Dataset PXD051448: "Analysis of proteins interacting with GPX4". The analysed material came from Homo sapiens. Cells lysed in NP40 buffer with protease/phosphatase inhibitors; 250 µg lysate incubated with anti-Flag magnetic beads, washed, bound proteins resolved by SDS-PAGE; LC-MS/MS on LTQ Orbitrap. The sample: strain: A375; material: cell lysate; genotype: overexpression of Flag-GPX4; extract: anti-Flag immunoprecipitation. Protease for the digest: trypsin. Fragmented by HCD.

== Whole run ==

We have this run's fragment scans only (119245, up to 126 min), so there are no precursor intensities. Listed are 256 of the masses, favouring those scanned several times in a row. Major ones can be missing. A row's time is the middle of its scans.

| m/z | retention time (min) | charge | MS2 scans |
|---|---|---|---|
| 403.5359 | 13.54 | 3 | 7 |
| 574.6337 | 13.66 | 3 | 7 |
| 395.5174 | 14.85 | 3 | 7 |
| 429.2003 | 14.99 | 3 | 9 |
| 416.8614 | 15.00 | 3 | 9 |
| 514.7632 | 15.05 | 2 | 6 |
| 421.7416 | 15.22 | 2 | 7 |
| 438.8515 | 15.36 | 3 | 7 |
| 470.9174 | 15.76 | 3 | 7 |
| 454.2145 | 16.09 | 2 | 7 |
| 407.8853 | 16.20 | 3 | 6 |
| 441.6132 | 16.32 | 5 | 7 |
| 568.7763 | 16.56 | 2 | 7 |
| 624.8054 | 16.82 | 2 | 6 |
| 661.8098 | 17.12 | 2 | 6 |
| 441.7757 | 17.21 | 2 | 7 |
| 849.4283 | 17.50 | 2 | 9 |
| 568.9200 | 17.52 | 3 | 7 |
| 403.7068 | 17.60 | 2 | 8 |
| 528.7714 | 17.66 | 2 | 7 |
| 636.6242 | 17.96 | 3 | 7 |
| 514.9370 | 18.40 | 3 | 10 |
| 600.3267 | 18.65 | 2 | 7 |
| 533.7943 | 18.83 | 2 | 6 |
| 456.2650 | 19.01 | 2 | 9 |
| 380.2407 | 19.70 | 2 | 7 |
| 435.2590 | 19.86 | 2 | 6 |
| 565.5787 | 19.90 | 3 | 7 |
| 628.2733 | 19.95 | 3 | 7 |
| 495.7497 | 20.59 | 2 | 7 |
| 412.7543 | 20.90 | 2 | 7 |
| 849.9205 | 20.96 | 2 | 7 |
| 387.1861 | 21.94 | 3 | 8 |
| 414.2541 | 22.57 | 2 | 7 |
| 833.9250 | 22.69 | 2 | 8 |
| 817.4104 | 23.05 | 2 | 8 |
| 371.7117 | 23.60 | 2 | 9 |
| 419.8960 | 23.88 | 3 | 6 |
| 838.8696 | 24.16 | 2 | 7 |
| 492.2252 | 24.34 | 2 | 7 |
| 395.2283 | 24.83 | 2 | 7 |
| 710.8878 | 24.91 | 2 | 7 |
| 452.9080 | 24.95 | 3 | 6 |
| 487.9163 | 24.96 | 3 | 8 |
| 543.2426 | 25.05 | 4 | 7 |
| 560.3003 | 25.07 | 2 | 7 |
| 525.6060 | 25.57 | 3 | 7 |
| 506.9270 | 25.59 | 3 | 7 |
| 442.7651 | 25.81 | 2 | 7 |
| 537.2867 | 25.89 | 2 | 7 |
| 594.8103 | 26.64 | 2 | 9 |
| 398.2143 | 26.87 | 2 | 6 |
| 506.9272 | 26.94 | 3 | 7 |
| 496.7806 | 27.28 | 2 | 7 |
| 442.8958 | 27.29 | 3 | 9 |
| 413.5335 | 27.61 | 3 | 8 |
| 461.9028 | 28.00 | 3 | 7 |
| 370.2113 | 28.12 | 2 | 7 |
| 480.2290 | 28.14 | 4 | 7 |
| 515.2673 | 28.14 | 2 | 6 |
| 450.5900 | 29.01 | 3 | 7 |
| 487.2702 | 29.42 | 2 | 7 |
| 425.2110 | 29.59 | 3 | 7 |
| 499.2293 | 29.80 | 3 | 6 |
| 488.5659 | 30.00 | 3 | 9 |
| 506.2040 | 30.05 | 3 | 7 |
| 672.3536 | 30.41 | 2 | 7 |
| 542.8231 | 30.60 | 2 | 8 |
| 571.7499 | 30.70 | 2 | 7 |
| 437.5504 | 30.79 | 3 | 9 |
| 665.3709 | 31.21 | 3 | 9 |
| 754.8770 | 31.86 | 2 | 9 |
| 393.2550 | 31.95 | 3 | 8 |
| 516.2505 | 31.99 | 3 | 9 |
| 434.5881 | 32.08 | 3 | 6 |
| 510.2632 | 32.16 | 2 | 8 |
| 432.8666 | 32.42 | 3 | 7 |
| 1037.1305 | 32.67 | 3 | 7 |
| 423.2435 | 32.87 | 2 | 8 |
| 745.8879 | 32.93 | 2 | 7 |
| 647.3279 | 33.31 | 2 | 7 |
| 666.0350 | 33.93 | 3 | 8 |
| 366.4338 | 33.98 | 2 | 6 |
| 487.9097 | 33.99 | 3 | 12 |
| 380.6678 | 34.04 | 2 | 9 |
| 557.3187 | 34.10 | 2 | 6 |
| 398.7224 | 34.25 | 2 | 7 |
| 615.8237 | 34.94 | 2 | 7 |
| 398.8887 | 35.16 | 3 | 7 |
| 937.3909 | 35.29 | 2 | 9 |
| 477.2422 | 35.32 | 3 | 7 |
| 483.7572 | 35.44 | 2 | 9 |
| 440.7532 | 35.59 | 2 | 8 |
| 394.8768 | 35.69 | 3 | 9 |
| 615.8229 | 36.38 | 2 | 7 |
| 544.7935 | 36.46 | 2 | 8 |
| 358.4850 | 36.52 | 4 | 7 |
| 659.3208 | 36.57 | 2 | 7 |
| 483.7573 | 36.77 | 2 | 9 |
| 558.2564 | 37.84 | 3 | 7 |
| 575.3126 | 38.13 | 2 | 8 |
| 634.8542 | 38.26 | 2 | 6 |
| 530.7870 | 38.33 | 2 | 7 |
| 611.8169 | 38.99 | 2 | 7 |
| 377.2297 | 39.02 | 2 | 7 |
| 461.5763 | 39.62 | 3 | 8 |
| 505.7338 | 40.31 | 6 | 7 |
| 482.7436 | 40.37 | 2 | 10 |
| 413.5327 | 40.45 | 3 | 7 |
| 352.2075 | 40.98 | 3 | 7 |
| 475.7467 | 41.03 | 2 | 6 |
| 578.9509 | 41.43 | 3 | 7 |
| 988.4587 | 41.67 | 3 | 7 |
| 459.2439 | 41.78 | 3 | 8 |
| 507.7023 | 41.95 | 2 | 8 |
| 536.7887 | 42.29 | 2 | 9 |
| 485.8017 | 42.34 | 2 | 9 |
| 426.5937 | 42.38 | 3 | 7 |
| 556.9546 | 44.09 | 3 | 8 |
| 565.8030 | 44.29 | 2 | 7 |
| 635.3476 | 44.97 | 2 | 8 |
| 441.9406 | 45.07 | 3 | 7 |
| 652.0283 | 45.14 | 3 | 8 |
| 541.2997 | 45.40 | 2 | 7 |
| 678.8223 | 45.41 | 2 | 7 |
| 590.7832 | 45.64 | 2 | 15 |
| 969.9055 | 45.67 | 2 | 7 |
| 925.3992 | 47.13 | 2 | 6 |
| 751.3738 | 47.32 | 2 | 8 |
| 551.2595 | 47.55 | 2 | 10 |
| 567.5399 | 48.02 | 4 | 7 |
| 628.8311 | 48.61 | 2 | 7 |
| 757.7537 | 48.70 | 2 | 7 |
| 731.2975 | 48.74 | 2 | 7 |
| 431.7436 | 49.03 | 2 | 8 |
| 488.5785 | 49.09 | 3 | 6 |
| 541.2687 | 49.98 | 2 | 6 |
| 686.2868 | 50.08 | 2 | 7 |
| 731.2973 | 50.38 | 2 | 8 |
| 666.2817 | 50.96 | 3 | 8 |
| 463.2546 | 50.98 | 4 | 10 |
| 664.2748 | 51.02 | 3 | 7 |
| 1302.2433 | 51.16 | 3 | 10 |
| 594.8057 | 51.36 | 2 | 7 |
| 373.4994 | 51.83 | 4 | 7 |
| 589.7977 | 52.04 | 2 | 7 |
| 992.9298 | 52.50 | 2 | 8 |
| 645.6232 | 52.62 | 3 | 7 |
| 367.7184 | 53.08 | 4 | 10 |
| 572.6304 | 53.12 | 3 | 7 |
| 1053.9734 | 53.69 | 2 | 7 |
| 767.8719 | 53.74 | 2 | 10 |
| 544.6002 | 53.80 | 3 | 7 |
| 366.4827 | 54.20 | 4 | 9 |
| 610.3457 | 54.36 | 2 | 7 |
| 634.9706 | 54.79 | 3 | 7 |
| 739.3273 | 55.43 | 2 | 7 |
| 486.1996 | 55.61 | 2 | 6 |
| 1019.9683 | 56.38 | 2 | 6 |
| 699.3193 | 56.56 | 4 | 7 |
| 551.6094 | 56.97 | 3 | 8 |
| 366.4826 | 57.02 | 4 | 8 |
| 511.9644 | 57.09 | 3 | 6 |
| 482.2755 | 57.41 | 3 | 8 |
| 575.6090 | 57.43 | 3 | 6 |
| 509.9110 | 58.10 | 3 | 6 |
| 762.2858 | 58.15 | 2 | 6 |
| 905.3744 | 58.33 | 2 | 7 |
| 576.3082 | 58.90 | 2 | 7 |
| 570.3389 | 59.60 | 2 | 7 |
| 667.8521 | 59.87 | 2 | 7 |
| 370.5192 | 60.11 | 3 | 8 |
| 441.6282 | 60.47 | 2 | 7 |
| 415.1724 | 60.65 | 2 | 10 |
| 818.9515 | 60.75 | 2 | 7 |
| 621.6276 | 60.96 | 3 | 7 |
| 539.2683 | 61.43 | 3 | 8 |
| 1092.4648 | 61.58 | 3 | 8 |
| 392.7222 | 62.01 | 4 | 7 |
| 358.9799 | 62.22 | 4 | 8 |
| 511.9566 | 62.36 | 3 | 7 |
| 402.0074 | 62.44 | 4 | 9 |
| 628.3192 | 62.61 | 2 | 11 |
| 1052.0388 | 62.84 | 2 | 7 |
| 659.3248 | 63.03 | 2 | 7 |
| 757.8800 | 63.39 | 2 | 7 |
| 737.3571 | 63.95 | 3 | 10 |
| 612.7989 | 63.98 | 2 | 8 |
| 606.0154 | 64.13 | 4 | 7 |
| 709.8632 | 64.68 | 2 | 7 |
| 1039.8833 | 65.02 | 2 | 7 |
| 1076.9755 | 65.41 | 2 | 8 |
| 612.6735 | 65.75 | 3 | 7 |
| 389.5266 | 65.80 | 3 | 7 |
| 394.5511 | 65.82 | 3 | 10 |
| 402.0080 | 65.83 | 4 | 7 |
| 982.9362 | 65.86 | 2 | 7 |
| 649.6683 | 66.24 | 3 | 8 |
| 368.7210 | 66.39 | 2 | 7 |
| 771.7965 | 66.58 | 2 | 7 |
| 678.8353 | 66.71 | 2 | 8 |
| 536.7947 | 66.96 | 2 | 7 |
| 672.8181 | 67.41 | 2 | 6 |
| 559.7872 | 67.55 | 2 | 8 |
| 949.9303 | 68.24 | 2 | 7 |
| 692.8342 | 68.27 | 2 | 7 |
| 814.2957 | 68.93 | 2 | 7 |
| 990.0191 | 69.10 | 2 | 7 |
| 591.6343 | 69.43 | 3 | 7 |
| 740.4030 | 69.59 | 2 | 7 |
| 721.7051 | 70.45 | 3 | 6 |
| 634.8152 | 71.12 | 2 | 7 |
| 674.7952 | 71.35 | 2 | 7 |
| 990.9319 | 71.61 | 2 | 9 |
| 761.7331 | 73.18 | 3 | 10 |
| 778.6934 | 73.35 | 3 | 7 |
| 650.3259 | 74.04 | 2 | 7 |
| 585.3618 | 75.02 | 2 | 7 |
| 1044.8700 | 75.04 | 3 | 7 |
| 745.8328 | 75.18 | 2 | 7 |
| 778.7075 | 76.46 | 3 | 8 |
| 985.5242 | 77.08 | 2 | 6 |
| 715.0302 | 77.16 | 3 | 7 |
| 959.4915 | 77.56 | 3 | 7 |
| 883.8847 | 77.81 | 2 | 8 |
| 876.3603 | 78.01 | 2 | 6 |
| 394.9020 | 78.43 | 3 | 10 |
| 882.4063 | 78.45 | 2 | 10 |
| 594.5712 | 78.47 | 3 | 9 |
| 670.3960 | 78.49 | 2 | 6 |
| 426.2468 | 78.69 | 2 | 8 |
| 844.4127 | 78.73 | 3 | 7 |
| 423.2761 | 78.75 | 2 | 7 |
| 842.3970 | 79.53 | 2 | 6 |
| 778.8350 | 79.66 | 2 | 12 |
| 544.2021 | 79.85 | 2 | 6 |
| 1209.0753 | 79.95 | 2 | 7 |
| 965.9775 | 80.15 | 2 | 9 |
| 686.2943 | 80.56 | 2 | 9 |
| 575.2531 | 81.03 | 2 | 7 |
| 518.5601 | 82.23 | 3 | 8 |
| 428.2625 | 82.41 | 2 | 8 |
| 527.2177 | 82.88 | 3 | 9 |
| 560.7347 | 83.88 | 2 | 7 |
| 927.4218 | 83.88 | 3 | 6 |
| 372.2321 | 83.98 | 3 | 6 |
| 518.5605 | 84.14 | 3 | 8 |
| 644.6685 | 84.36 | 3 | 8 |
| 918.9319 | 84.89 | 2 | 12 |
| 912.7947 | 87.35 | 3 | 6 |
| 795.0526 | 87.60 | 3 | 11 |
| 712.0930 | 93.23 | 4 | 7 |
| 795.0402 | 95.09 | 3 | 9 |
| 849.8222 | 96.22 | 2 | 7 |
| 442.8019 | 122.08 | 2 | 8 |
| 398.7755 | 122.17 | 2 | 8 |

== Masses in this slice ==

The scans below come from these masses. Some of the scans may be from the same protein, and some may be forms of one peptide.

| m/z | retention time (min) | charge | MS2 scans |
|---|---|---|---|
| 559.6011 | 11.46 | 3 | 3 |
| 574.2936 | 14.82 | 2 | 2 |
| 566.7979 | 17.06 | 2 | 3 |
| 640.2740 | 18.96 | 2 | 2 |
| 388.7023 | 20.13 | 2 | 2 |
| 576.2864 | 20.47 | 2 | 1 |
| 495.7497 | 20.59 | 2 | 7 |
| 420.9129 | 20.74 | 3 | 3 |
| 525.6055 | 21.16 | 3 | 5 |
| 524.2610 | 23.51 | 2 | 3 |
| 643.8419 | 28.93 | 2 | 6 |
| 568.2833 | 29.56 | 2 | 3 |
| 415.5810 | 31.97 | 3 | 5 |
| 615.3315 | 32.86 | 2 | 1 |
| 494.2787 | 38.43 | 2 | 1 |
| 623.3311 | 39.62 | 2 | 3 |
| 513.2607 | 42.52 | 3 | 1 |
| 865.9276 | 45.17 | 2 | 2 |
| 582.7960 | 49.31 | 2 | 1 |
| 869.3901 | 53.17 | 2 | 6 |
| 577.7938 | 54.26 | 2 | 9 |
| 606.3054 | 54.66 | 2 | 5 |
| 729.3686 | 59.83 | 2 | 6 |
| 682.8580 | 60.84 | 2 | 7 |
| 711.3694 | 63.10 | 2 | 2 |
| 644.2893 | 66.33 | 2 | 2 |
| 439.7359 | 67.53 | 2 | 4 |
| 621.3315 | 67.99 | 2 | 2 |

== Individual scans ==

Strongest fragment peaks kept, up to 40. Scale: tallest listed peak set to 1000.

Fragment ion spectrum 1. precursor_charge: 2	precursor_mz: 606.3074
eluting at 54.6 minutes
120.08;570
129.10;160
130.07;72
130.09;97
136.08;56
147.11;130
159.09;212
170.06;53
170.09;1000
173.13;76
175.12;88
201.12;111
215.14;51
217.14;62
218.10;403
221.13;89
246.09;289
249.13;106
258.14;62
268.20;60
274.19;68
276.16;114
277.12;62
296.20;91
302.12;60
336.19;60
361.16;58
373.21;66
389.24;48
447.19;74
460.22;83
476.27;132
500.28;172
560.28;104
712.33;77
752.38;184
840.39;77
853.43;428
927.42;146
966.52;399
Call: [Carbamidomethyl]-GMITFESIEK
Confidence: 65%
Protein: Plasminogen receptor (KT) (PLGRKT, Q9HBL7), if the peptide is right
Peak assignments: [(147.11, "y1"), (276.16, "y2"), (389.24, "y3"), (476.27, "y4"), (752.38, "y6"), (853.43, "y7"), (966.52, "y8"), (246.09, "b2"), (460.22, "b4"), (129.10, "y1-H2O"), (130.09, "y1-NH3"), (258.14, "y2-H2O"), (218.10, "a2"), (173.13, "int(SI-CO)"), (201.12, "int(SI)"), (215.14, "int(IT)"), (221.13, "int(TF-CO)"), (249.13, "int(TF)"), (277.12, "int(FE)"), (120.08, "F immonium")]

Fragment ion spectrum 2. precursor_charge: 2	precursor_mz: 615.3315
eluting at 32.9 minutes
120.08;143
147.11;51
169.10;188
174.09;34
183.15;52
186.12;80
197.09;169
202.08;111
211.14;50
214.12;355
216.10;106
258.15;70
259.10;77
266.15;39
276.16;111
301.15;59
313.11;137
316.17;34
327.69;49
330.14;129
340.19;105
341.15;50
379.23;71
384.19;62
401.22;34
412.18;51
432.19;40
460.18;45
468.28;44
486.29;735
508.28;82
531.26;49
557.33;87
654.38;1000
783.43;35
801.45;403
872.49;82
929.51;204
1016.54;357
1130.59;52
Call: VNSGAFPAPIEK
Confidence: 99%
Peak assignments: [(147.11, "y1"), (276.16, "y2"), (486.29, "y4"), (557.33, "y5"), (654.38, "y6"), (327.69, "y6^2"), (801.45, "y7"), (872.49, "y8"), (929.51, "y9"), (1016.54, "y10"), (1130.59, "y11"), (214.12, "b2"), (301.15, "b3"), (258.15, "y2-H2O"), (468.28, "y4-H2O"), (197.09, "b2-NH3"), (341.15, "b4-NH3"), (412.18, "b5-NH3"), (186.12, "a2"), (169.10, "int(PA)"), (174.09, "int(NS-CO)"), (183.15, "int(PI-CO)"), (202.08, "int(NS)"), (211.14, "int(PI)"), (216.10, "int(SGA)"), (259.10, "int(NSG)"), (266.15, "int(PAP)"), (316.17, "int(AFP)"), (330.14, "int(NSGA)"), (379.23, "int(PAPI)"), (508.28, "int(PAPIE)"), (120.08, "F immonium")]

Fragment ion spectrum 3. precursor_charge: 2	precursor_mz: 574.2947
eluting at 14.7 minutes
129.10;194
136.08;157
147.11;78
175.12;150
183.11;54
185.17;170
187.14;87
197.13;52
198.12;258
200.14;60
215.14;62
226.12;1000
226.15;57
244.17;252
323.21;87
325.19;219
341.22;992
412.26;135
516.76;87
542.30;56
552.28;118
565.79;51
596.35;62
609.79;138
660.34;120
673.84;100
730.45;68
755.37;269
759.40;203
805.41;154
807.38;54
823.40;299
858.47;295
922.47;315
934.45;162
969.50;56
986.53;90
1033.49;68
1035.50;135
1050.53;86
Call: PQVYTM[Oxidation]APPK
Confidence: 99%
Peak assignments: [(147.11, "y1"), (244.17, "y2"), (341.22, "y3"), (412.26, "y4"), (660.34, "y6"), (823.40, "y7"), (922.47, "y8"), (1050.53, "y9"), (226.12, "b2"), (325.19, "b3"), (807.38, "b7"), (129.10, "y1-H2O"), (226.15, "y2-H2O"), (323.21, "y3-H2O"), (596.35, "y6-CH4SO"), (759.40, "y7-CH4SO"), (858.47, "y8-CH4SO"), (986.53, "y9-CH4SO"), (516.76, "y9-H2O^2"), (198.12, "a2"), (542.30, "precursor-CH4SO^2"), (565.79, "precursor-NH3^2"), (136.08, "Y immonium")]

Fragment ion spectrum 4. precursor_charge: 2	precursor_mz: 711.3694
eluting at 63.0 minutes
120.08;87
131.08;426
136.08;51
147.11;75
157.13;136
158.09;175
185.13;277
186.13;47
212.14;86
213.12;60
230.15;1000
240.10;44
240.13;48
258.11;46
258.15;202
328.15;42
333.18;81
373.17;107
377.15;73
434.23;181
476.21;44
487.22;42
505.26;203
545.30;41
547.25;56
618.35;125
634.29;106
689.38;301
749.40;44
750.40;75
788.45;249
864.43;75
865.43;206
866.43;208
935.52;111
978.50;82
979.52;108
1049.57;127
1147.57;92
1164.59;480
Call: [Carbamidomethyl]-TVDNFVALATGEK
Confidence: 50%
Protein: Peptidyl-prolyl cis-trans isomerase B (PPIB, P23284), if the peptide is right
Peak assignments: [(147.11, "y1"), (333.18, "y3"), (434.23, "y4"), (505.26, "y5"), (618.35, "y6"), (689.38, "y7"), (788.45, "y8"), (935.52, "y9"), (1049.57, "y10"), (1164.59, "y11"), (258.15, "b2"), (373.17, "b3"), (634.29, "b5"), (1147.57, "y11-NH3"), (240.13, "b2-H2O"), (131.08, "a1"), (230.15, "a2"), (157.13, "int(AL-CO)"), (185.13, "int(AL)"), (377.15, "int(DNF)"), (476.21, "int(VDNF)"), (120.08, "F immonium")]

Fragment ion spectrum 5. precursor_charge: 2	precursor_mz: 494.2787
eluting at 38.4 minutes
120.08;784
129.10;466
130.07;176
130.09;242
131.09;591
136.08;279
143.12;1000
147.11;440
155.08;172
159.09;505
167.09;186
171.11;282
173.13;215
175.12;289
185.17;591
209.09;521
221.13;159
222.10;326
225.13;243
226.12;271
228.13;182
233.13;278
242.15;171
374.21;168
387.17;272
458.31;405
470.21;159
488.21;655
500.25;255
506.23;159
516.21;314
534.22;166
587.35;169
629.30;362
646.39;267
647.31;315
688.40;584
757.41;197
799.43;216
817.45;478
Call: GLETEGLLR
Confidence: 99%
Protein: Rho GTPase-activating protein 18 (ARHGAP18, Q8N392)
Peak assignments: [(175.12, "y1"), (458.31, "y4"), (587.35, "y5"), (688.40, "y6"), (817.45, "y7"), (171.11, "b2"), (799.43, "y7-H2O"), (143.12, "a2")]

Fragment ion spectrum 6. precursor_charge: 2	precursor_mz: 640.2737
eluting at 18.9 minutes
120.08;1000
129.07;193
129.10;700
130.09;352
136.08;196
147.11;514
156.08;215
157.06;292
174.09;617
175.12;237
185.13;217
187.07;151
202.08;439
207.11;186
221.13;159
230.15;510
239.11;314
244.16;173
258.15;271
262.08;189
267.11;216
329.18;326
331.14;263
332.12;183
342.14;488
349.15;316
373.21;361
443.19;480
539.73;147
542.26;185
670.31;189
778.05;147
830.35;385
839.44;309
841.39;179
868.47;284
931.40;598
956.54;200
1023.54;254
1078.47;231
Call: NSFTC[Carbamidomethyl]QVTHEG
Confidence: 99%
Peak assignments: [(342.14, "y3"), (443.19, "y4"), (542.26, "y5"), (670.31, "y6"), (830.35, "y7"), (931.40, "y8"), (1078.47, "y9"), (539.73, "y9^2"), (202.08, "b2"), (349.15, "b3"), (187.07, "y2-H2O"), (331.14, "b3-H2O"), (332.12, "b3-NH3"), (174.09, "a2"), (239.11, "int(TH)"), (262.08, "int(TC[Carbamidomethyl])"), (267.11, "int(HE)"), (329.18, "int(QVT)"), (120.08, "F immonium")]

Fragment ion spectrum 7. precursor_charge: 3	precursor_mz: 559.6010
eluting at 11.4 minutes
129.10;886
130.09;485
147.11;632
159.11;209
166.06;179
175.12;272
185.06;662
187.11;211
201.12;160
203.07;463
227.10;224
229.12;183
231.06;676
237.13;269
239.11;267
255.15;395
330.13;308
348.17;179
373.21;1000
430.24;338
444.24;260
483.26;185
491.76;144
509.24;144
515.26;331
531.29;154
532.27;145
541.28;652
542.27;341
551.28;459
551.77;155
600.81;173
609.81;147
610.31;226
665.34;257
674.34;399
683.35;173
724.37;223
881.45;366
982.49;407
Call: DDVEVHTAQTHAPEK
Confidence: 99%
Peak assignments: [(147.11, "y1"), (373.21, "y3"), (187.11, "y3^2"), (444.24, "y4"), (881.45, "y8"), (982.49, "y9"), (491.76, "y9^2"), (609.81, "y11^2"), (674.34, "y12^2"), (231.06, "b2"), (330.13, "b3"), (129.10, "y1-H2O"), (130.09, "y1-NH3"), (665.34, "y6-NH3"), (551.28, "y10-H2O^2"), (551.77, "y10-NH3^2"), (600.81, "y11-H2O^2"), (203.07, "a2"), (201.12, "int(VE-CO)"), (227.10, "int(PE)"), (229.12, "int(VE)"), (237.13, "int(VH)"), (239.11, "int(HT)")]

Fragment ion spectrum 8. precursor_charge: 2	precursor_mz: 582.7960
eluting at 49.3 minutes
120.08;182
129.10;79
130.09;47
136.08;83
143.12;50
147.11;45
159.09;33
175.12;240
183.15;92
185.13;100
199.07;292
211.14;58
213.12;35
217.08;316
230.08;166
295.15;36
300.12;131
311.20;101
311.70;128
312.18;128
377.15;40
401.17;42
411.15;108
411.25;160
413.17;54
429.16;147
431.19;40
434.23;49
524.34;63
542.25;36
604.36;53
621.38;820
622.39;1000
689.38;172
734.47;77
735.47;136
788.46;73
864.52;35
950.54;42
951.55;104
Call: DNFVALATGEK
Confidence: 80%
Protein: Peptidyl-prolyl cis-trans isomerase B (PPIB, P23284), if the peptide is right
Peak assignments: [(147.11, "y1"), (434.23, "y4"), (689.38, "y7"), (788.46, "y8"), (230.08, "b2"), (377.15, "b3"), (129.10, "y1-H2O"), (130.09, "y1-NH3"), (120.08, "F immonium")]

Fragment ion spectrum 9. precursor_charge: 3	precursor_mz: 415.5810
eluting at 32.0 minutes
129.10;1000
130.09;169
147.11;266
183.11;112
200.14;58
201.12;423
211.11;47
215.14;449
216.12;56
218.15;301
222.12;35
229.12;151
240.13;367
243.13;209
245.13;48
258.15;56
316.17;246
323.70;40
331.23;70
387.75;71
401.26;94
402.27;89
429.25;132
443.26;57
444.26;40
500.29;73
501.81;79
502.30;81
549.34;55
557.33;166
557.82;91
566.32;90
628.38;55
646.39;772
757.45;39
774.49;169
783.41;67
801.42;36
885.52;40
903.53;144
Call: IEVEKPFAIAK
Confidence: 99%
Protein: Peptidyl-prolyl cis-trans isomerase B (PPIB, P23284)
Peak assignments: [(147.11, "y1"), (218.15, "y2"), (331.23, "y3"), (402.27, "y4"), (549.34, "y5"), (646.39, "y6"), (323.70, "y6^2"), (774.49, "y7"), (387.75, "y7^2"), (903.53, "y8"), (501.81, "y9^2"), (566.32, "y10^2"), (243.13, "b2"), (129.10, "y1-H2O"), (130.09, "y1-NH3"), (200.14, "y2-H2O"), (201.12, "y2-NH3"), (885.52, "y8-H2O"), (443.26, "y8-H2O^2"), (215.14, "a2"), (211.11, "int(EV-H2O)"), (229.12, "int(EV)"), (240.13, "int(EK-H2O)"), (245.13, "int(PF)"), (258.15, "int(EK)"), (316.17, "int(PFA)"), (429.25, "int(PFAI)"), (444.26, "int(KPFA)"), (500.29, "int(PFAIA)")]

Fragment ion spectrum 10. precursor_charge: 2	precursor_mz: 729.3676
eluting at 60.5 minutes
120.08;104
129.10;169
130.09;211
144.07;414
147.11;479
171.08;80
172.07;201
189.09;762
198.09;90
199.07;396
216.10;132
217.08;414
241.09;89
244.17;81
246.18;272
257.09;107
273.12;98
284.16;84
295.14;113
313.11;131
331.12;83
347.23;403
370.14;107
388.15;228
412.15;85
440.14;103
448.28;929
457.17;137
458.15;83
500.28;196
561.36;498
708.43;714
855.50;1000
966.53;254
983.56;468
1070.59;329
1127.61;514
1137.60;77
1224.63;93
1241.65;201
Call: DTNGSQFFITTVK
Confidence: 99%
Protein: Peptidyl-prolyl cis-trans isomerase B (PPIB, P23284)
Peak assignments: [(147.11, "y1"), (246.18, "y2"), (347.23, "y3"), (448.28, "y4"), (561.36, "y5"), (708.43, "y6"), (855.50, "y7"), (983.56, "y8"), (1070.59, "y9"), (1127.61, "y10"), (1241.65, "y11"), (217.08, "b2"), (331.12, "b3"), (388.15, "b4"), (129.10, "y1-H2O"), (130.09, "y1-NH3"), (966.53, "y8-NH3"), (1224.63, "y11-NH3"), (199.07, "b2-H2O"), (313.11, "b3-H2O"), (370.14, "b4-H2O"), (457.17, "b5-H2O"), (458.15, "b5-NH3"), (189.09, "a2"), (172.07, "int(NG)"), (198.09, "int(TN-H2O)"), (216.10, "int(TN)"), (273.12, "int(TNG)"), (295.14, "int(FF)"), (120.08, "F immonium")]

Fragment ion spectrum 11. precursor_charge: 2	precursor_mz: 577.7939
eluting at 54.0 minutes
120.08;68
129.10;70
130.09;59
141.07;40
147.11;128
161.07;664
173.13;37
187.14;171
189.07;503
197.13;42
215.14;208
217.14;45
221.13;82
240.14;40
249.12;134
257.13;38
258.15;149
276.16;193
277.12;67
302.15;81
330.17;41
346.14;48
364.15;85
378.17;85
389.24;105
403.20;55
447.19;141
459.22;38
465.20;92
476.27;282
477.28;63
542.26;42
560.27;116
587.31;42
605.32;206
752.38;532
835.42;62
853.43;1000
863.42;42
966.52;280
Call: GMITFESIEK
Confidence: 99%
Protein: Plasminogen receptor (KT) (PLGRKT, Q9HBL7)
Peak assignments: [(147.11, "y1"), (276.16, "y2"), (389.24, "y3"), (476.27, "y4"), (605.32, "y5"), (752.38, "y6"), (853.43, "y7"), (966.52, "y8"), (189.07, "b2"), (302.15, "b3"), (403.20, "b4"), (129.10, "y1-H2O"), (130.09, "y1-NH3"), (258.15, "y2-H2O"), (587.31, "y5-H2O"), (835.42, "y7-H2O"), (161.07, "a2"), (187.14, "int(IT-CO)"), (197.13, "int(IT-H2O)"), (215.14, "int(IT)"), (221.13, "int(TF-CO)"), (249.12, "int(TF)"), (277.12, "int(FE)"), (330.17, "int(ESI)"), (346.14, "int(FES-H2O)"), (364.15, "int(FES)"), (378.17, "int(TFE)"), (465.20, "int(TFES)"), (120.08, "F immonium")]

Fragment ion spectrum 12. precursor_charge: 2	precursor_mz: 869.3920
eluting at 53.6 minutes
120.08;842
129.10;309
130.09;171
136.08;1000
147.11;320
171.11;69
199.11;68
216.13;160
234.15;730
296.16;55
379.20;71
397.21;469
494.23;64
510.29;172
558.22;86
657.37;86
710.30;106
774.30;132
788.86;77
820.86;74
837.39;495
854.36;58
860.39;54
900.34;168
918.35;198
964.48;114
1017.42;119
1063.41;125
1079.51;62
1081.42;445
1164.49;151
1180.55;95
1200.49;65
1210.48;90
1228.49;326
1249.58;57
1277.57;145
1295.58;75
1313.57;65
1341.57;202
Call: PPTM[Oxidation]DTDGSYFLYSK
Confidence: 99%
Peak assignments: [(147.11, "y1"), (234.15, "y2"), (397.21, "y3"), (510.29, "y4"), (657.37, "y5"), (964.48, "y8"), (1079.51, "y9"), (1180.55, "y10"), (1295.58, "y11"), (820.86, "y14^2"), (296.16, "b3"), (558.22, "b5"), (774.30, "b7"), (918.35, "b9"), (1081.42, "b10"), (1228.49, "b11"), (1341.57, "b12"), (129.10, "y1-H2O"), (130.09, "y1-NH3"), (216.13, "y2-H2O"), (379.20, "y3-H2O"), (1277.57, "y11-H2O"), (788.86, "y14-CH4SO^2"), (494.23, "b5-CH4SO"), (710.30, "b7-CH4SO"), (854.36, "b9-CH4SO"), (900.34, "b9-H2O"), (1017.42, "b10-CH4SO"), (1063.41, "b10-H2O"), (1164.49, "b11-CH4SO"), (1210.48, "b11-H2O"), (1200.49, "a11"), (1313.57, "a12"), (837.39, "precursor-CH4SO^2"), (860.39, "precursor-H2O^2"), (171.11, "int(PT-CO)"), (199.11, "int(PT)"), (120.08, "F immonium"), (136.08, "Y immonium")]

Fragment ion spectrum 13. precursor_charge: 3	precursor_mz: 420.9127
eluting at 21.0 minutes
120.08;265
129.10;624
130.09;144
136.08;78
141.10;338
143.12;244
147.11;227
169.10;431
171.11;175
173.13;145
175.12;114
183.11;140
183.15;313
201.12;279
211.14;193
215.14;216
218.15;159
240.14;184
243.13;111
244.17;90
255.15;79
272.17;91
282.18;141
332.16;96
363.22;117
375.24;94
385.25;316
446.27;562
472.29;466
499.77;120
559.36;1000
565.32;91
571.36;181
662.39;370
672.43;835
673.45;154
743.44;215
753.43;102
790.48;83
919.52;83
Against scan 9, this peptide measures about 16.00 Da heavier. Shared peaks include that scan's b2, y1 and y2. Moved by the same mass: that scan's y6 to 662.39, y7 to 790.48, y8 to 919.52.
Call: IEVEKP[Oxidation]FAIAK
Confidence: 70%
Protein: Peptidyl-prolyl cis-trans isomerase B (PPIB, P23284), if the peptide is right
Peak assignments: [(147.11, "y1"), (218.15, "y2"), (662.39, "y6"), (790.48, "y7"), (919.52, "y8"), (243.13, "b2"), (129.10, "y1-H2O"), (130.09, "y1-NH3"), (201.12, "y2-NH3"), (565.32, "y10-H2O^2"), (215.14, "a2"), (332.16, "int(P[Oxidation]FA)"), (120.08, "F immonium")]

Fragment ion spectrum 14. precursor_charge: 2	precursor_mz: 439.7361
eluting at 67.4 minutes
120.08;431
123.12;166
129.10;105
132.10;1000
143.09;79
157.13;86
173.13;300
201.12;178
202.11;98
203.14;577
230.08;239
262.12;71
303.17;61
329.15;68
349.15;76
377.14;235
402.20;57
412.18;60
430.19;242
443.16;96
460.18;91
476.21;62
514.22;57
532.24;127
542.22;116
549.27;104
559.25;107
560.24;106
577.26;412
Call: TVDNFVAL
Confidence: 99%
Protein: Peptidyl-prolyl cis-trans isomerase B (PPIB, P23284)
Peak assignments: [(132.10, "y1"), (203.14, "y2"), (201.12, "b2"), (430.19, "b4"), (577.26, "b5"), (412.18, "b4-H2O"), (559.25, "b5-H2O"), (560.24, "b5-NH3"), (173.13, "a2"), (402.20, "a4"), (549.27, "a5"), (230.08, "int(DN)"), (262.12, "int(NF)"), (329.15, "int(VDN)"), (377.14, "int(DNF)"), (120.08, "F immonium")]

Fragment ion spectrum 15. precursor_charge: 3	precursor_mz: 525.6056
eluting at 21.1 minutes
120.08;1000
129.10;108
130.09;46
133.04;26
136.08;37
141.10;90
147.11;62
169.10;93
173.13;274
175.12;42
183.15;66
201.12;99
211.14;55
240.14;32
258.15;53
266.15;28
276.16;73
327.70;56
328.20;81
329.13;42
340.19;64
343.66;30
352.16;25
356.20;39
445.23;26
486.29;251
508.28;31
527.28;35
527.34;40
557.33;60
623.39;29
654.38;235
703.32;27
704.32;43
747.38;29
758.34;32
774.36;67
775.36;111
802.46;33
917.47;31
Against scan 2, this peptide measures about 345.15 Da heavier. The peaks in common include that scan's y1, y2, y4, y5, y6 and y6^2.
Call: [Carbamidomethyl]-C[Carbamidomethyl]KVNSGAFPAPIEK
Confidence: 70%
Other contenders: C[Carbamidomethyl]K[Carbamidomethyl]VNSGAFPAPIEK [5%]
Localization is not certain.
Peak assignments (best match): [(147.11, "y1"), (276.16, "y2"), (486.29, "y4"), (557.33, "y5"), (654.38, "y6"), (327.70, "y6^2"), (445.23, "b3"), (703.32, "b6"), (352.16, "b6^2"), (774.36, "b7"), (129.10, "y1-H2O"), (130.09, "y1-NH3"), (258.15, "y2-H2O"), (329.13, "b2-NH3"), (141.10, "int(PA-CO)"), (169.10, "int(PA)"), (183.15, "int(PI-CO)"), (211.14, "int(PI)"), (266.15, "int(PAP)"), (340.19, "int(PIE)"), (508.28, "int(PAPIE)"), (120.08, "F immonium"), (133.04, "C(cam) immonium")]

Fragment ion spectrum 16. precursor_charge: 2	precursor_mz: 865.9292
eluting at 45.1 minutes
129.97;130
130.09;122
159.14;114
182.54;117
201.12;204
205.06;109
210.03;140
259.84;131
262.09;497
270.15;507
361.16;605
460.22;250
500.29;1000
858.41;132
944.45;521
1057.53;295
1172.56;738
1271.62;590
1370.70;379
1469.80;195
Call: TC[Carbamidomethyl]VVVDISQNDPEVR
Confidence: 99%
Peak assignments: [(500.29, "y4"), (944.45, "y8"), (1057.53, "y9"), (1172.56, "y10"), (1271.62, "y11"), (1370.70, "y12"), (262.09, "b2"), (361.16, "b3"), (460.22, "b4"), (201.12, "int(IS)")]

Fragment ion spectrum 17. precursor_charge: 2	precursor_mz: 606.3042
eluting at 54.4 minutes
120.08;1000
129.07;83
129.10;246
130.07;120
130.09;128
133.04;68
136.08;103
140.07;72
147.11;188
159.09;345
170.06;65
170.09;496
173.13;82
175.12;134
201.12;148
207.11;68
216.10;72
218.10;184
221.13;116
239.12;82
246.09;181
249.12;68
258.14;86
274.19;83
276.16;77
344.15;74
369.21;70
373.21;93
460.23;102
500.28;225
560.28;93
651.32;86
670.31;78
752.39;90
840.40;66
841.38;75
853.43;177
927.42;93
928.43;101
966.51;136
Against scan 11, this peptide measures about 57.02 Da heavier. Shared peaks include scan 11's y1, y2, y6, y7 and y8. Shifted by that mass: scan 11's b2 to 246.09, b4 to 460.23.
Call: [Carbamidomethyl]-GMITFESIEK
Confidence: 65%
Protein: Plasminogen receptor (KT) (PLGRKT, Q9HBL7), if the peptide is right
Peak assignments: [(147.11, "y1"), (276.16, "y2"), (752.39, "y6"), (853.43, "y7"), (966.51, "y8"), (246.09, "b2"), (460.23, "b4"), (129.10, "y1-H2O"), (130.09, "y1-NH3"), (258.14, "y2-H2O"), (218.10, "a2"), (173.13, "int(SI-CO)"), (201.12, "int(SI)"), (221.13, "int(TF-CO)"), (249.12, "int(TF)"), (120.08, "F immonium")]

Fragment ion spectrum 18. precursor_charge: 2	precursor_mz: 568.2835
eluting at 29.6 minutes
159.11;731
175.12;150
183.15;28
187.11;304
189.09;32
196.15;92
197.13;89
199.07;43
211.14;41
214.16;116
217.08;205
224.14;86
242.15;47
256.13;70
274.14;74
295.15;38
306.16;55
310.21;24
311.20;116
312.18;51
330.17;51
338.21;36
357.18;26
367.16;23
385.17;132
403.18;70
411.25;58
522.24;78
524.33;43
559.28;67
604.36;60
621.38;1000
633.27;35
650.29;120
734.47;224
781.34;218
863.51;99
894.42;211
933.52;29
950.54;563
Call: QLIMQSEMR
Confidence: 99%
Protein: Plasminogen receptor (KT) (PLGRKT, Q9HBL7)
Peak assignments: [(175.12, "y1"), (306.16, "y2"), (522.24, "y4"), (650.29, "y5"), (781.34, "y6"), (894.42, "y7"), (242.15, "b2"), (633.27, "y5-NH3"), (224.14, "b2-H2O"), (338.21, "b3-NH3"), (214.16, "a2"), (559.28, "precursor-H2O^2")]
Another precursor seems to contribute: SVSELPIVHR (2+), giving b2 187.11, b3 274.14, y2 312.18, b4 403.18, y3 411.25, y4 524.33, y5 621.38, y6 734.47, y7 863.51, y8 950.54

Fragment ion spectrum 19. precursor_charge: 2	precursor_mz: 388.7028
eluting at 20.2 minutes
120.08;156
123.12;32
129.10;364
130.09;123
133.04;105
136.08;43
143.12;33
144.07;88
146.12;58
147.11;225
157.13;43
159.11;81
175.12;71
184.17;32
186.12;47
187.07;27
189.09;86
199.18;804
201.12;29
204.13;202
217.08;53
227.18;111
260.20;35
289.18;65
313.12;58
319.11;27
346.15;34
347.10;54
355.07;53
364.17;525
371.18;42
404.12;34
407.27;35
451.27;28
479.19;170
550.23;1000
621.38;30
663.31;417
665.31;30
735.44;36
Call: IIADC[Carbamidomethyl]GK
Confidence: 99%
Protein: Peptidyl-prolyl cis-trans isomerase B (PPIB, P23284)
Peak assignments: [(147.11, "y1"), (204.13, "y2"), (364.17, "y3"), (479.19, "y4"), (550.23, "y5"), (663.31, "y6"), (227.18, "b2"), (129.10, "y1-H2O"), (130.09, "y1-NH3"), (186.12, "y2-H2O"), (346.15, "y3-H2O"), (199.18, "a2"), (187.07, "int(AD)"), (347.10, "int(ADC[Carbamidomethyl])"), (404.12, "int(ADC[Carbamidomethyl]G)"), (133.04, "C(cam) immonium")]

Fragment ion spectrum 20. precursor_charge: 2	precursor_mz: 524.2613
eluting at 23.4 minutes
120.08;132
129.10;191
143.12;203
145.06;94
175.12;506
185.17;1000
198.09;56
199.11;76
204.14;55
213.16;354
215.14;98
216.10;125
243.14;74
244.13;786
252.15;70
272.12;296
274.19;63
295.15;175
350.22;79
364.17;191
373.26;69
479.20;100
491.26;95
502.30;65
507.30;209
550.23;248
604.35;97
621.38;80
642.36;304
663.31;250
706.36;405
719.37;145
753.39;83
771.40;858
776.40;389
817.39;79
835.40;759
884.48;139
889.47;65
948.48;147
Call: [Carbamidomethyl]-DVIIADC[Carbamidomethyl]GK
Confidence: 45%
Other contenders: D[Carbamidomethyl]VIIADC[Carbamidomethyl]GK [25%]
Localization is not certain.
Protein: Peptidyl-prolyl cis-trans isomerase B (PPIB, P23284), if the peptide is right
Peak assignments (best match): [(204.14, "y2"), (364.17, "y3"), (479.20, "y4"), (550.23, "y5"), (663.31, "y6"), (776.40, "y7"), (272.12, "b2"), (129.10, "y1-H2O"), (145.06, "a1"), (244.13, "a2")]

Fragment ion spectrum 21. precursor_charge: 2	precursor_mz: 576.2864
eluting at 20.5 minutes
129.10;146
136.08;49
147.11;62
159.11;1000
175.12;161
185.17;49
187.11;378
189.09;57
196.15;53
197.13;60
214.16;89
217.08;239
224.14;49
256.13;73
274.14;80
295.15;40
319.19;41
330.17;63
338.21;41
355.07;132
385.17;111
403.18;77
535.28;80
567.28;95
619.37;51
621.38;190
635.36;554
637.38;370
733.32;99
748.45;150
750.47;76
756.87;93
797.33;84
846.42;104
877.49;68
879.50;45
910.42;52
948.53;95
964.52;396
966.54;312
Against scan 18, this peptide measures about 16.01 Da heavier. Recurring here: that scan's y1. Moved by the same mass: scan 18's y6 to 797.33, y7 to 910.42.
Call: QLIM[Oxidation]QSEMR
Confidence: 70%
Other contenders: QLIMQSEM[Oxidation]R [15%]
Localization is not certain.
Protein: Plasminogen receptor (KT) (PLGRKT, Q9HBL7)
Peak assignments (best match): [(175.12, "y1"), (797.33, "y6"), (910.42, "y7"), (846.42, "b7"), (224.14, "b2-H2O"), (338.21, "b3-NH3"), (214.16, "a2"), (567.28, "precursor-H2O^2")]

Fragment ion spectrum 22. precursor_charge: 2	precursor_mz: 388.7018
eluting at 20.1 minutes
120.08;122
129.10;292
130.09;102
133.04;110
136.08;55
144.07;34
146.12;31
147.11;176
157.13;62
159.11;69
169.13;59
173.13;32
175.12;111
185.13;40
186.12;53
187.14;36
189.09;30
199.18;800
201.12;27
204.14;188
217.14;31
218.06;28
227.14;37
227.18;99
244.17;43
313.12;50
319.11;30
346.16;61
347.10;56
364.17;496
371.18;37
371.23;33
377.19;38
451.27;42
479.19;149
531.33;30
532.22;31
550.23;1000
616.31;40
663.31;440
Same precursor as scan 19 and at about the same time. The peaks in common include scan 19's b2, y1, y2, y3, y4, y5 and y6.
Call: IIADC[Carbamidomethyl]GK
Confidence: 99%
Protein: Peptidyl-prolyl cis-trans isomerase B (PPIB, P23284)
Peak assignments: [(147.11, "y1"), (204.14, "y2"), (364.17, "y3"), (479.19, "y4"), (550.23, "y5"), (663.31, "y6"), (227.18, "b2"), (129.10, "y1-H2O"), (130.09, "y1-NH3"), (186.12, "y2-H2O"), (346.16, "y3-H2O"), (532.22, "y5-H2O"), (199.18, "a2"), (157.13, "int(IA-CO)"), (185.13, "int(IA)"), (218.06, "int(C[Carbamidomethyl]G)"), (347.10, "int(ADC[Carbamidomethyl])"), (133.04, "C(cam) immonium")]

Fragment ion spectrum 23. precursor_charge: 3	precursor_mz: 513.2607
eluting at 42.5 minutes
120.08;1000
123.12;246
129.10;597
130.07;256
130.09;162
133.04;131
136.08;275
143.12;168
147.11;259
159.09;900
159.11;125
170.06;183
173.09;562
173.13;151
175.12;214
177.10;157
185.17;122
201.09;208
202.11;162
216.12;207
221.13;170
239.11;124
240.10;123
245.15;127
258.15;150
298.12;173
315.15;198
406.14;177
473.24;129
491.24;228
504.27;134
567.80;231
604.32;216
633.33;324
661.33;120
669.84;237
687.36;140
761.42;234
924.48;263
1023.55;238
Call: AEWQVYKEEISR
Confidence: 99%
Protein: Transcription factor A, mitochondrial (TFAM, Q00059)
Peak assignments: [(175.12, "y1"), (504.27, "y4"), (633.33, "y5"), (761.42, "y6"), (924.48, "y7"), (1023.55, "y8"), (201.09, "b2"), (567.80, "y9-NH3^2"), (173.09, "a2"), (136.08, "Y immonium"), (159.09, "W immonium")]

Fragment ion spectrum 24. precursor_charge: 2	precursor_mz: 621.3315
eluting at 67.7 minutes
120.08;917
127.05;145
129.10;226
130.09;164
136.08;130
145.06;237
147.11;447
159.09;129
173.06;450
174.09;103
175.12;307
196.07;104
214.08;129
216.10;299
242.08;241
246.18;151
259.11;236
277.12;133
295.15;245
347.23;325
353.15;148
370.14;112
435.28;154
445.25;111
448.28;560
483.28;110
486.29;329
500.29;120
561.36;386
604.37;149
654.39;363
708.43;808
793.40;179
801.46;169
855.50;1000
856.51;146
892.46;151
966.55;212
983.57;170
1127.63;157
Compared with scan 10, this peptide measures about 216.07 Da lighter. Recurring here: that scan's y2, y3, y4, y5, y6, y7, y8 and y10.
Call: NGSQFFITTVK
Confidence: 99%
Protein: Peptidyl-prolyl cis-trans isomerase B (PPIB, P23284)
Peak assignments: [(147.11, "y1"), (246.18, "y2"), (347.23, "y3"), (448.28, "y4"), (561.36, "y5"), (708.43, "y6"), (855.50, "y7"), (983.57, "y8"), (1127.63, "y10"), (259.11, "b3"), (129.10, "y1-H2O"), (130.09, "y1-NH3"), (966.55, "y8-NH3"), (483.28, "y8-H2O^2"), (242.08, "b3-NH3"), (370.14, "b4-NH3"), (127.05, "int(GS-H2O)"), (145.06, "int(GS)"), (216.10, "int(SQ)"), (120.08, "F immonium")]

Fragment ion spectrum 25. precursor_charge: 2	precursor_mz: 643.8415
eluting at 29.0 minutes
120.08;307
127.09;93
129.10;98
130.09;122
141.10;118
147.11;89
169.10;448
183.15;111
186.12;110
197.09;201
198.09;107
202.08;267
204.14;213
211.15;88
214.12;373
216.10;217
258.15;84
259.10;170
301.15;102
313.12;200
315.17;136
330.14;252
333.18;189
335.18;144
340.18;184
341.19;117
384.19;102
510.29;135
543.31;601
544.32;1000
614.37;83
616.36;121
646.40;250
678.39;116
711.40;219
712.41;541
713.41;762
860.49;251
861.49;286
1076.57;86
Relative to scan 2, the neutral mass is about 57.02 Da heavier. Shared peaks include scan 2's b2, b3 and y1. Shifted by that mass: that scan's y2 to 333.18, y4 to 543.31, y6 to 711.40.
Call: VNSGAFPAPIE[Carbamidomethyl]K
Confidence: 70%
Peak assignments: [(147.11, "y1"), (333.18, "y2"), (543.31, "y4"), (711.40, "y6"), (214.12, "b2"), (301.15, "b3"), (129.10, "y1-H2O"), (130.09, "y1-NH3"), (315.17, "y2-H2O"), (197.09, "b2-NH3"), (186.12, "a2"), (216.10, "int(SGA)"), (259.10, "int(NSG)"), (330.14, "int(NSGA)"), (120.08, "F immonium")]

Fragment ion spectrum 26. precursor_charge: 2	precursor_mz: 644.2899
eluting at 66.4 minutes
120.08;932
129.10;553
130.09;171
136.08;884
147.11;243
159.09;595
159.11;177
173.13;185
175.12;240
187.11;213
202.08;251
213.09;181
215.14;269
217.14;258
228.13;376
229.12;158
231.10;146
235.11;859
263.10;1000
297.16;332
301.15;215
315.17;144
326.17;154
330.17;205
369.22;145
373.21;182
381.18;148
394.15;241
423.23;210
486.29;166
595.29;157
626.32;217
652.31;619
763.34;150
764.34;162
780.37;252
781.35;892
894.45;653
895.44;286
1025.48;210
Call: DFMIQ[Deamidated]GGDFTR
Confidence: 99%
Protein: Peptidyl-prolyl cis-trans isomerase B (PPIB, P23284)
Peak assignments: [(175.12, "y1"), (423.23, "y3"), (595.29, "y5"), (652.31, "y6"), (781.35, "y7"), (894.45, "y8"), (1025.48, "y9"), (263.10, "b2"), (394.15, "b3"), (763.34, "y7-H2O"), (235.11, "a2"), (120.08, "F immonium")]

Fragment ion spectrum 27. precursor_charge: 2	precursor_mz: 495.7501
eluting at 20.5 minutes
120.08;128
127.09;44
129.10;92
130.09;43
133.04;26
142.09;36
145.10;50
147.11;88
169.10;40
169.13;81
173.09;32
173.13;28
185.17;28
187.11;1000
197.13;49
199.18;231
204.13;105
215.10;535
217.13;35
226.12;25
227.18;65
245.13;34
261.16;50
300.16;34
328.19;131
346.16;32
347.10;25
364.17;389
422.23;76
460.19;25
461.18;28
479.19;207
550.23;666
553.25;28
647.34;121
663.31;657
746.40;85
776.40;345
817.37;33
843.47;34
Relative to scan 19, this peptide measures about 214.09 Da heavier. Shared peaks include scan 19's y1, y2, y3, y4, y5 and y6.
Call: DVIIADC[Carbamidomethyl]GK
Confidence: 99%
Protein: Peptidyl-prolyl cis-trans isomerase B (PPIB, P23284)
Peak assignments: [(147.11, "y1"), (204.13, "y2"), (364.17, "y3"), (479.19, "y4"), (550.23, "y5"), (663.31, "y6"), (776.40, "y7"), (215.10, "b2"), (328.19, "b3"), (129.10, "y1-H2O"), (130.09, "y1-NH3"), (346.16, "y3-H2O"), (461.18, "y4-H2O"), (187.11, "a2"), (199.18, "int(II-CO)"), (227.18, "int(II)"), (300.16, "int(IAD)"), (347.10, "int(ADC[Carbamidomethyl])"), (460.19, "int(IADC[Carbamidomethyl])"), (133.04, "C(cam) immonium")]

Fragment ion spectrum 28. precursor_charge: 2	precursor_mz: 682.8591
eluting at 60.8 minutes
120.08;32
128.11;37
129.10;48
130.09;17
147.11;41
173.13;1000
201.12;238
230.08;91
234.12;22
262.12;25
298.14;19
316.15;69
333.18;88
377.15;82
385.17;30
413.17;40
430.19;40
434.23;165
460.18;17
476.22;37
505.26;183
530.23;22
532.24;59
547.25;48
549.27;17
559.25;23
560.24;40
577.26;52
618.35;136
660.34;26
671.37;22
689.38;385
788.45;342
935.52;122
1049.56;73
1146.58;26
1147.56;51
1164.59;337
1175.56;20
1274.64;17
Against scan 14, the neutral mass is about 486.25 Da heavier. Shared peaks include scan 14's b2, b4 and b5. Moved by the same mass: scan 14's y1 to 618.35 (y6 here), y2 to 689.38 (y7 here).
Call: TVDNFVALATGEK
Confidence: 99%
Protein: Peptidyl-prolyl cis-trans isomerase B (PPIB, P23284)
Peak assignments: [(147.11, "y1"), (333.18, "y3"), (434.23, "y4"), (505.26, "y5"), (618.35, "y6"), (689.38, "y7"), (788.45, "y8"), (935.52, "y9"), (1049.56, "y10"), (1164.59, "y11"), (201.12, "b2"), (316.15, "b3"), (430.19, "b4"), (577.26, "b5"), (129.10, "y1-H2O"), (130.09, "y1-NH3"), (671.37, "y7-H2O"), (1146.58, "y11-H2O"), (1147.56, "y11-NH3"), (298.14, "b3-H2O"), (413.17, "b4-NH3"), (559.25, "b5-H2O"), (560.24, "b5-NH3"), (173.13, "a2"), (549.27, "a5"), (230.08, "int(DN)"), (234.12, "int(NF-CO)"), (262.12, "int(NF)"), (377.15, "int(DNF)"), (476.22, "int(VDNF)"), (120.08, "F immonium")]

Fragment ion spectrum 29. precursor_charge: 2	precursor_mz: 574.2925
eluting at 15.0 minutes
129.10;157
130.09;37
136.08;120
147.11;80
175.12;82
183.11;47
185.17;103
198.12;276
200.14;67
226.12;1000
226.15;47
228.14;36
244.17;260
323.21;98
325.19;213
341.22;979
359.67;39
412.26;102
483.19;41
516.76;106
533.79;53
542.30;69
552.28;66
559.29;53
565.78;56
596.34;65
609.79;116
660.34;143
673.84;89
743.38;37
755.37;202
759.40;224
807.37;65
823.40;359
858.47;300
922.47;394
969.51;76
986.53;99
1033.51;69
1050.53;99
The same precursor as scan 3 and at about the same time. Shared peaks include scan 3's y1, y2, y3, y4, y6, y7, y8 and y9.
Call: PQVYTM[Oxidation]APPK
Confidence: 90%
Peak assignments: [(147.11, "y1"), (244.17, "y2"), (341.22, "y3"), (412.26, "y4"), (559.29, "y5"), (660.34, "y6"), (823.40, "y7"), (922.47, "y8"), (1050.53, "y9"), (226.12, "b2"), (325.19, "b3"), (807.37, "b7"), (129.10, "y1-H2O"), (130.09, "y1-NH3"), (323.21, "y3-H2O"), (596.34, "y6-CH4SO"), (759.40, "y7-CH4SO"), (858.47, "y8-CH4SO"), (986.53, "y9-CH4SO"), (1033.51, "y9-NH3"), (516.76, "y9-H2O^2"), (743.38, "b7-CH4SO"), (198.12, "a2"), (542.30, "precursor-CH4SO^2"), (565.78, "precursor-NH3^2"), (200.14, "int(QV-CO)"), (228.14, "int(QV)"), (483.19, "int(YTM[Oxidation]A)"), (136.08, "Y immonium")]

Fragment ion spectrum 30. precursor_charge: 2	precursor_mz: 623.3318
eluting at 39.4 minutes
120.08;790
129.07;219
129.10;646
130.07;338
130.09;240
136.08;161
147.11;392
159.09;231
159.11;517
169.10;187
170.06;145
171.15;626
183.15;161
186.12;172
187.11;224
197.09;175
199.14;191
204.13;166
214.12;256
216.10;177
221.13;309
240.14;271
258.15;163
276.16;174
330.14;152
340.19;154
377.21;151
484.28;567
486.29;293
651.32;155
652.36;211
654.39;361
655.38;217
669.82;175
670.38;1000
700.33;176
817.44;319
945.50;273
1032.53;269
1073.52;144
Against scan 2, the neutral mass is about 16.00 Da heavier. The peaks in common include that scan's b2, y1, y2 and y4. Moved by the same mass: that scan's y6 to 670.38, y7 to 817.44, y9 to 945.50, y10 to 1032.53.
Call: VNSGAFP[Oxidation]APIEK
Confidence: 70%
Peak assignments: [(147.11, "y1"), (276.16, "y2"), (486.29, "y4"), (670.38, "y6"), (817.44, "y7"), (945.50, "y9"), (1032.53, "y10"), (214.12, "b2"), (129.10, "y1-H2O"), (130.09, "y1-NH3"), (258.15, "y2-H2O"), (652.36, "y6-H2O"), (197.09, "b2-NH3"), (186.12, "a2"), (129.07, "int(GA)"), (169.10, "int(AP)"), (216.10, "int(SGA)"), (330.14, "int(NSGA)"), (340.19, "int(PIE)"), (120.08, "F immonium")]

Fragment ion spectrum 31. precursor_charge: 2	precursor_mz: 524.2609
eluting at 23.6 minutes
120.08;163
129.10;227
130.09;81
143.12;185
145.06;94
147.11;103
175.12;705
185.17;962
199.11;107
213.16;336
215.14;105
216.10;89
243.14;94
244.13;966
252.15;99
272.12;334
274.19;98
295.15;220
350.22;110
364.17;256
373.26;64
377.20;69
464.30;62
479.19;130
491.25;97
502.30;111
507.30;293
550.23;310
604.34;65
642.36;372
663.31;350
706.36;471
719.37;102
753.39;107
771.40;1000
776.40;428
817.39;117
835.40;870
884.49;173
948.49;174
Call: [Carbamidomethyl]-DVIIADC[Carbamidomethyl]GK
Confidence: 45%
Other contenders: D[Carbamidomethyl]VIIADC[Carbamidomethyl]GK [25%]
Localization is not certain.
Protein: Peptidyl-prolyl cis-trans isomerase B (PPIB, P23284), if the peptide is right
Peak assignments (best match): [(147.11, "y1"), (364.17, "y3"), (479.19, "y4"), (550.23, "y5"), (663.31, "y6"), (776.40, "y7"), (272.12, "b2"), (129.10, "y1-H2O"), (130.09, "y1-NH3"), (145.06, "a1"), (244.13, "a2")]

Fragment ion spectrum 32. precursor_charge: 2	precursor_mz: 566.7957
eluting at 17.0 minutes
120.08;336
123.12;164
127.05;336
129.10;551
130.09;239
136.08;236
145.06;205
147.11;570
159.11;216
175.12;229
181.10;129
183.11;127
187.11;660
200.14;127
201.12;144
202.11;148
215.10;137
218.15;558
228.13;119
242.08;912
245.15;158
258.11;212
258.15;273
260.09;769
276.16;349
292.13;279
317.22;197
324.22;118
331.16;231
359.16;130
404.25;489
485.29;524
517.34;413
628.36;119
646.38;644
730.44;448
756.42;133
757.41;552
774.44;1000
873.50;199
Call: QTEQELKEK
Confidence: 99%
Protein: Structural maintenance of chromosomes protein 4 (SMC4, Q9NTJ3)
Peak assignments: [(147.11, "y1"), (276.16, "y2"), (404.25, "y3"), (517.34, "y4"), (646.38, "y5"), (774.44, "y6"), (359.16, "b3"), (129.10, "y1-H2O"), (130.09, "y1-NH3"), (258.15, "y2-H2O"), (628.36, "y5-H2O"), (756.42, "y6-H2O"), (757.41, "y6-NH3"), (331.16, "a3")]

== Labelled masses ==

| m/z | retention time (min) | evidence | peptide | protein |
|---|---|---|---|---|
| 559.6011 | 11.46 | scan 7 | DDVEVHTAQTHAPEK | - |
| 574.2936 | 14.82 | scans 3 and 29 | PQVYTM[Oxidation]APPK | - |
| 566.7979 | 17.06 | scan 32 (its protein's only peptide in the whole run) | QTEQELKEK | SMC4 (rests on one peptide) |
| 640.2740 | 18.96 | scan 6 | NSFTC[Carbamidomethyl]QVTHEG | - |
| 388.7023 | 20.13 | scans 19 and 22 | IIADC[Carbamidomethyl]GK | PPIB |
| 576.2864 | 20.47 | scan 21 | QLIM[Oxidation]QSEMR (site uncertain) | PLGRKT |
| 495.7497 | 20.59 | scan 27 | DVIIADC[Carbamidomethyl]GK | PPIB |
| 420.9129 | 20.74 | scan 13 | IEVEKP[Oxidation]FAIAK (uncertain) | PPIB, if the peptide is right |
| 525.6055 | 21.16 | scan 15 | [Carbamidomethyl]-C[Carbamidomethyl]KVNSGAFPAPIEK (uncertain) | - |
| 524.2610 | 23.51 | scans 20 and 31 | [Carbamidomethyl]-DVIIADC[Carbamidomethyl]GK (only a guess) | PPIB, if the peptide is right |
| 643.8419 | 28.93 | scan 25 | VNSGAFPAPIE[Carbamidomethyl]K (uncertain) | - |
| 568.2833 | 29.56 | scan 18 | QLIMQSEMR | PLGRKT |
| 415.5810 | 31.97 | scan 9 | IEVEKPFAIAK | PPIB |
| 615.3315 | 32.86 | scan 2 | VNSGAFPAPIEK | - |
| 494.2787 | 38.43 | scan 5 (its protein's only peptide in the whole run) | GLETEGLLR | ARHGAP18 (rests on one peptide) |
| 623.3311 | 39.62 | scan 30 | VNSGAFP[Oxidation]APIEK (uncertain) | - |
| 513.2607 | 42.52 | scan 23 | AEWQVYKEEISR | TFAM |
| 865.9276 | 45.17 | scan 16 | TC[Carbamidomethyl]VVVDISQNDPEVR | - |
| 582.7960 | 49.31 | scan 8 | DNFVALATGEK (uncertain) | PPIB, if the peptide is right |
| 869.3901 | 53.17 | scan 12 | PPTM[Oxidation]DTDGSYFLYSK | - |
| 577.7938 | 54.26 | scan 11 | GMITFESIEK | PLGRKT |
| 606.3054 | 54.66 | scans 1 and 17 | [Carbamidomethyl]-GMITFESIEK (uncertain) | PLGRKT, if the peptide is right |
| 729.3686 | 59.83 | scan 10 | DTNGSQFFITTVK | PPIB |
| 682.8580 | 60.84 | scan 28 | TVDNFVALATGEK | PPIB |
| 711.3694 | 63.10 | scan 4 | [Carbamidomethyl]-TVDNFVALATGEK (uncertain) | PPIB, if the peptide is right |
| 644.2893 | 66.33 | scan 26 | DFMIQ[Deamidated]GGDFTR | PPIB |
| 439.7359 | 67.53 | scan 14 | TVDNFVAL | PPIB |
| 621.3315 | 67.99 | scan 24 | NGSQFFITTVK | PPIB |

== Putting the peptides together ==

- Scans 9, 10, 14, 19, 22, 24, 26, 27 and 28: 8 peptides of Peptidyl-prolyl cis-trans isomerase B (PPIB, P23284). These scans cover residues 72-84, 99-109, 146-158 and 196-215 of its 216 residues. Scans 4, 8, 13, 20 and 31 may belong here too.
- Scans 11, 18 and 21: 2 peptides of Plasminogen receptor (KT) (PLGRKT, Q9HBL7). These scans cover residues 31-39 and 126-135 of its 147 residues. Scans 1 and 17 may belong here too.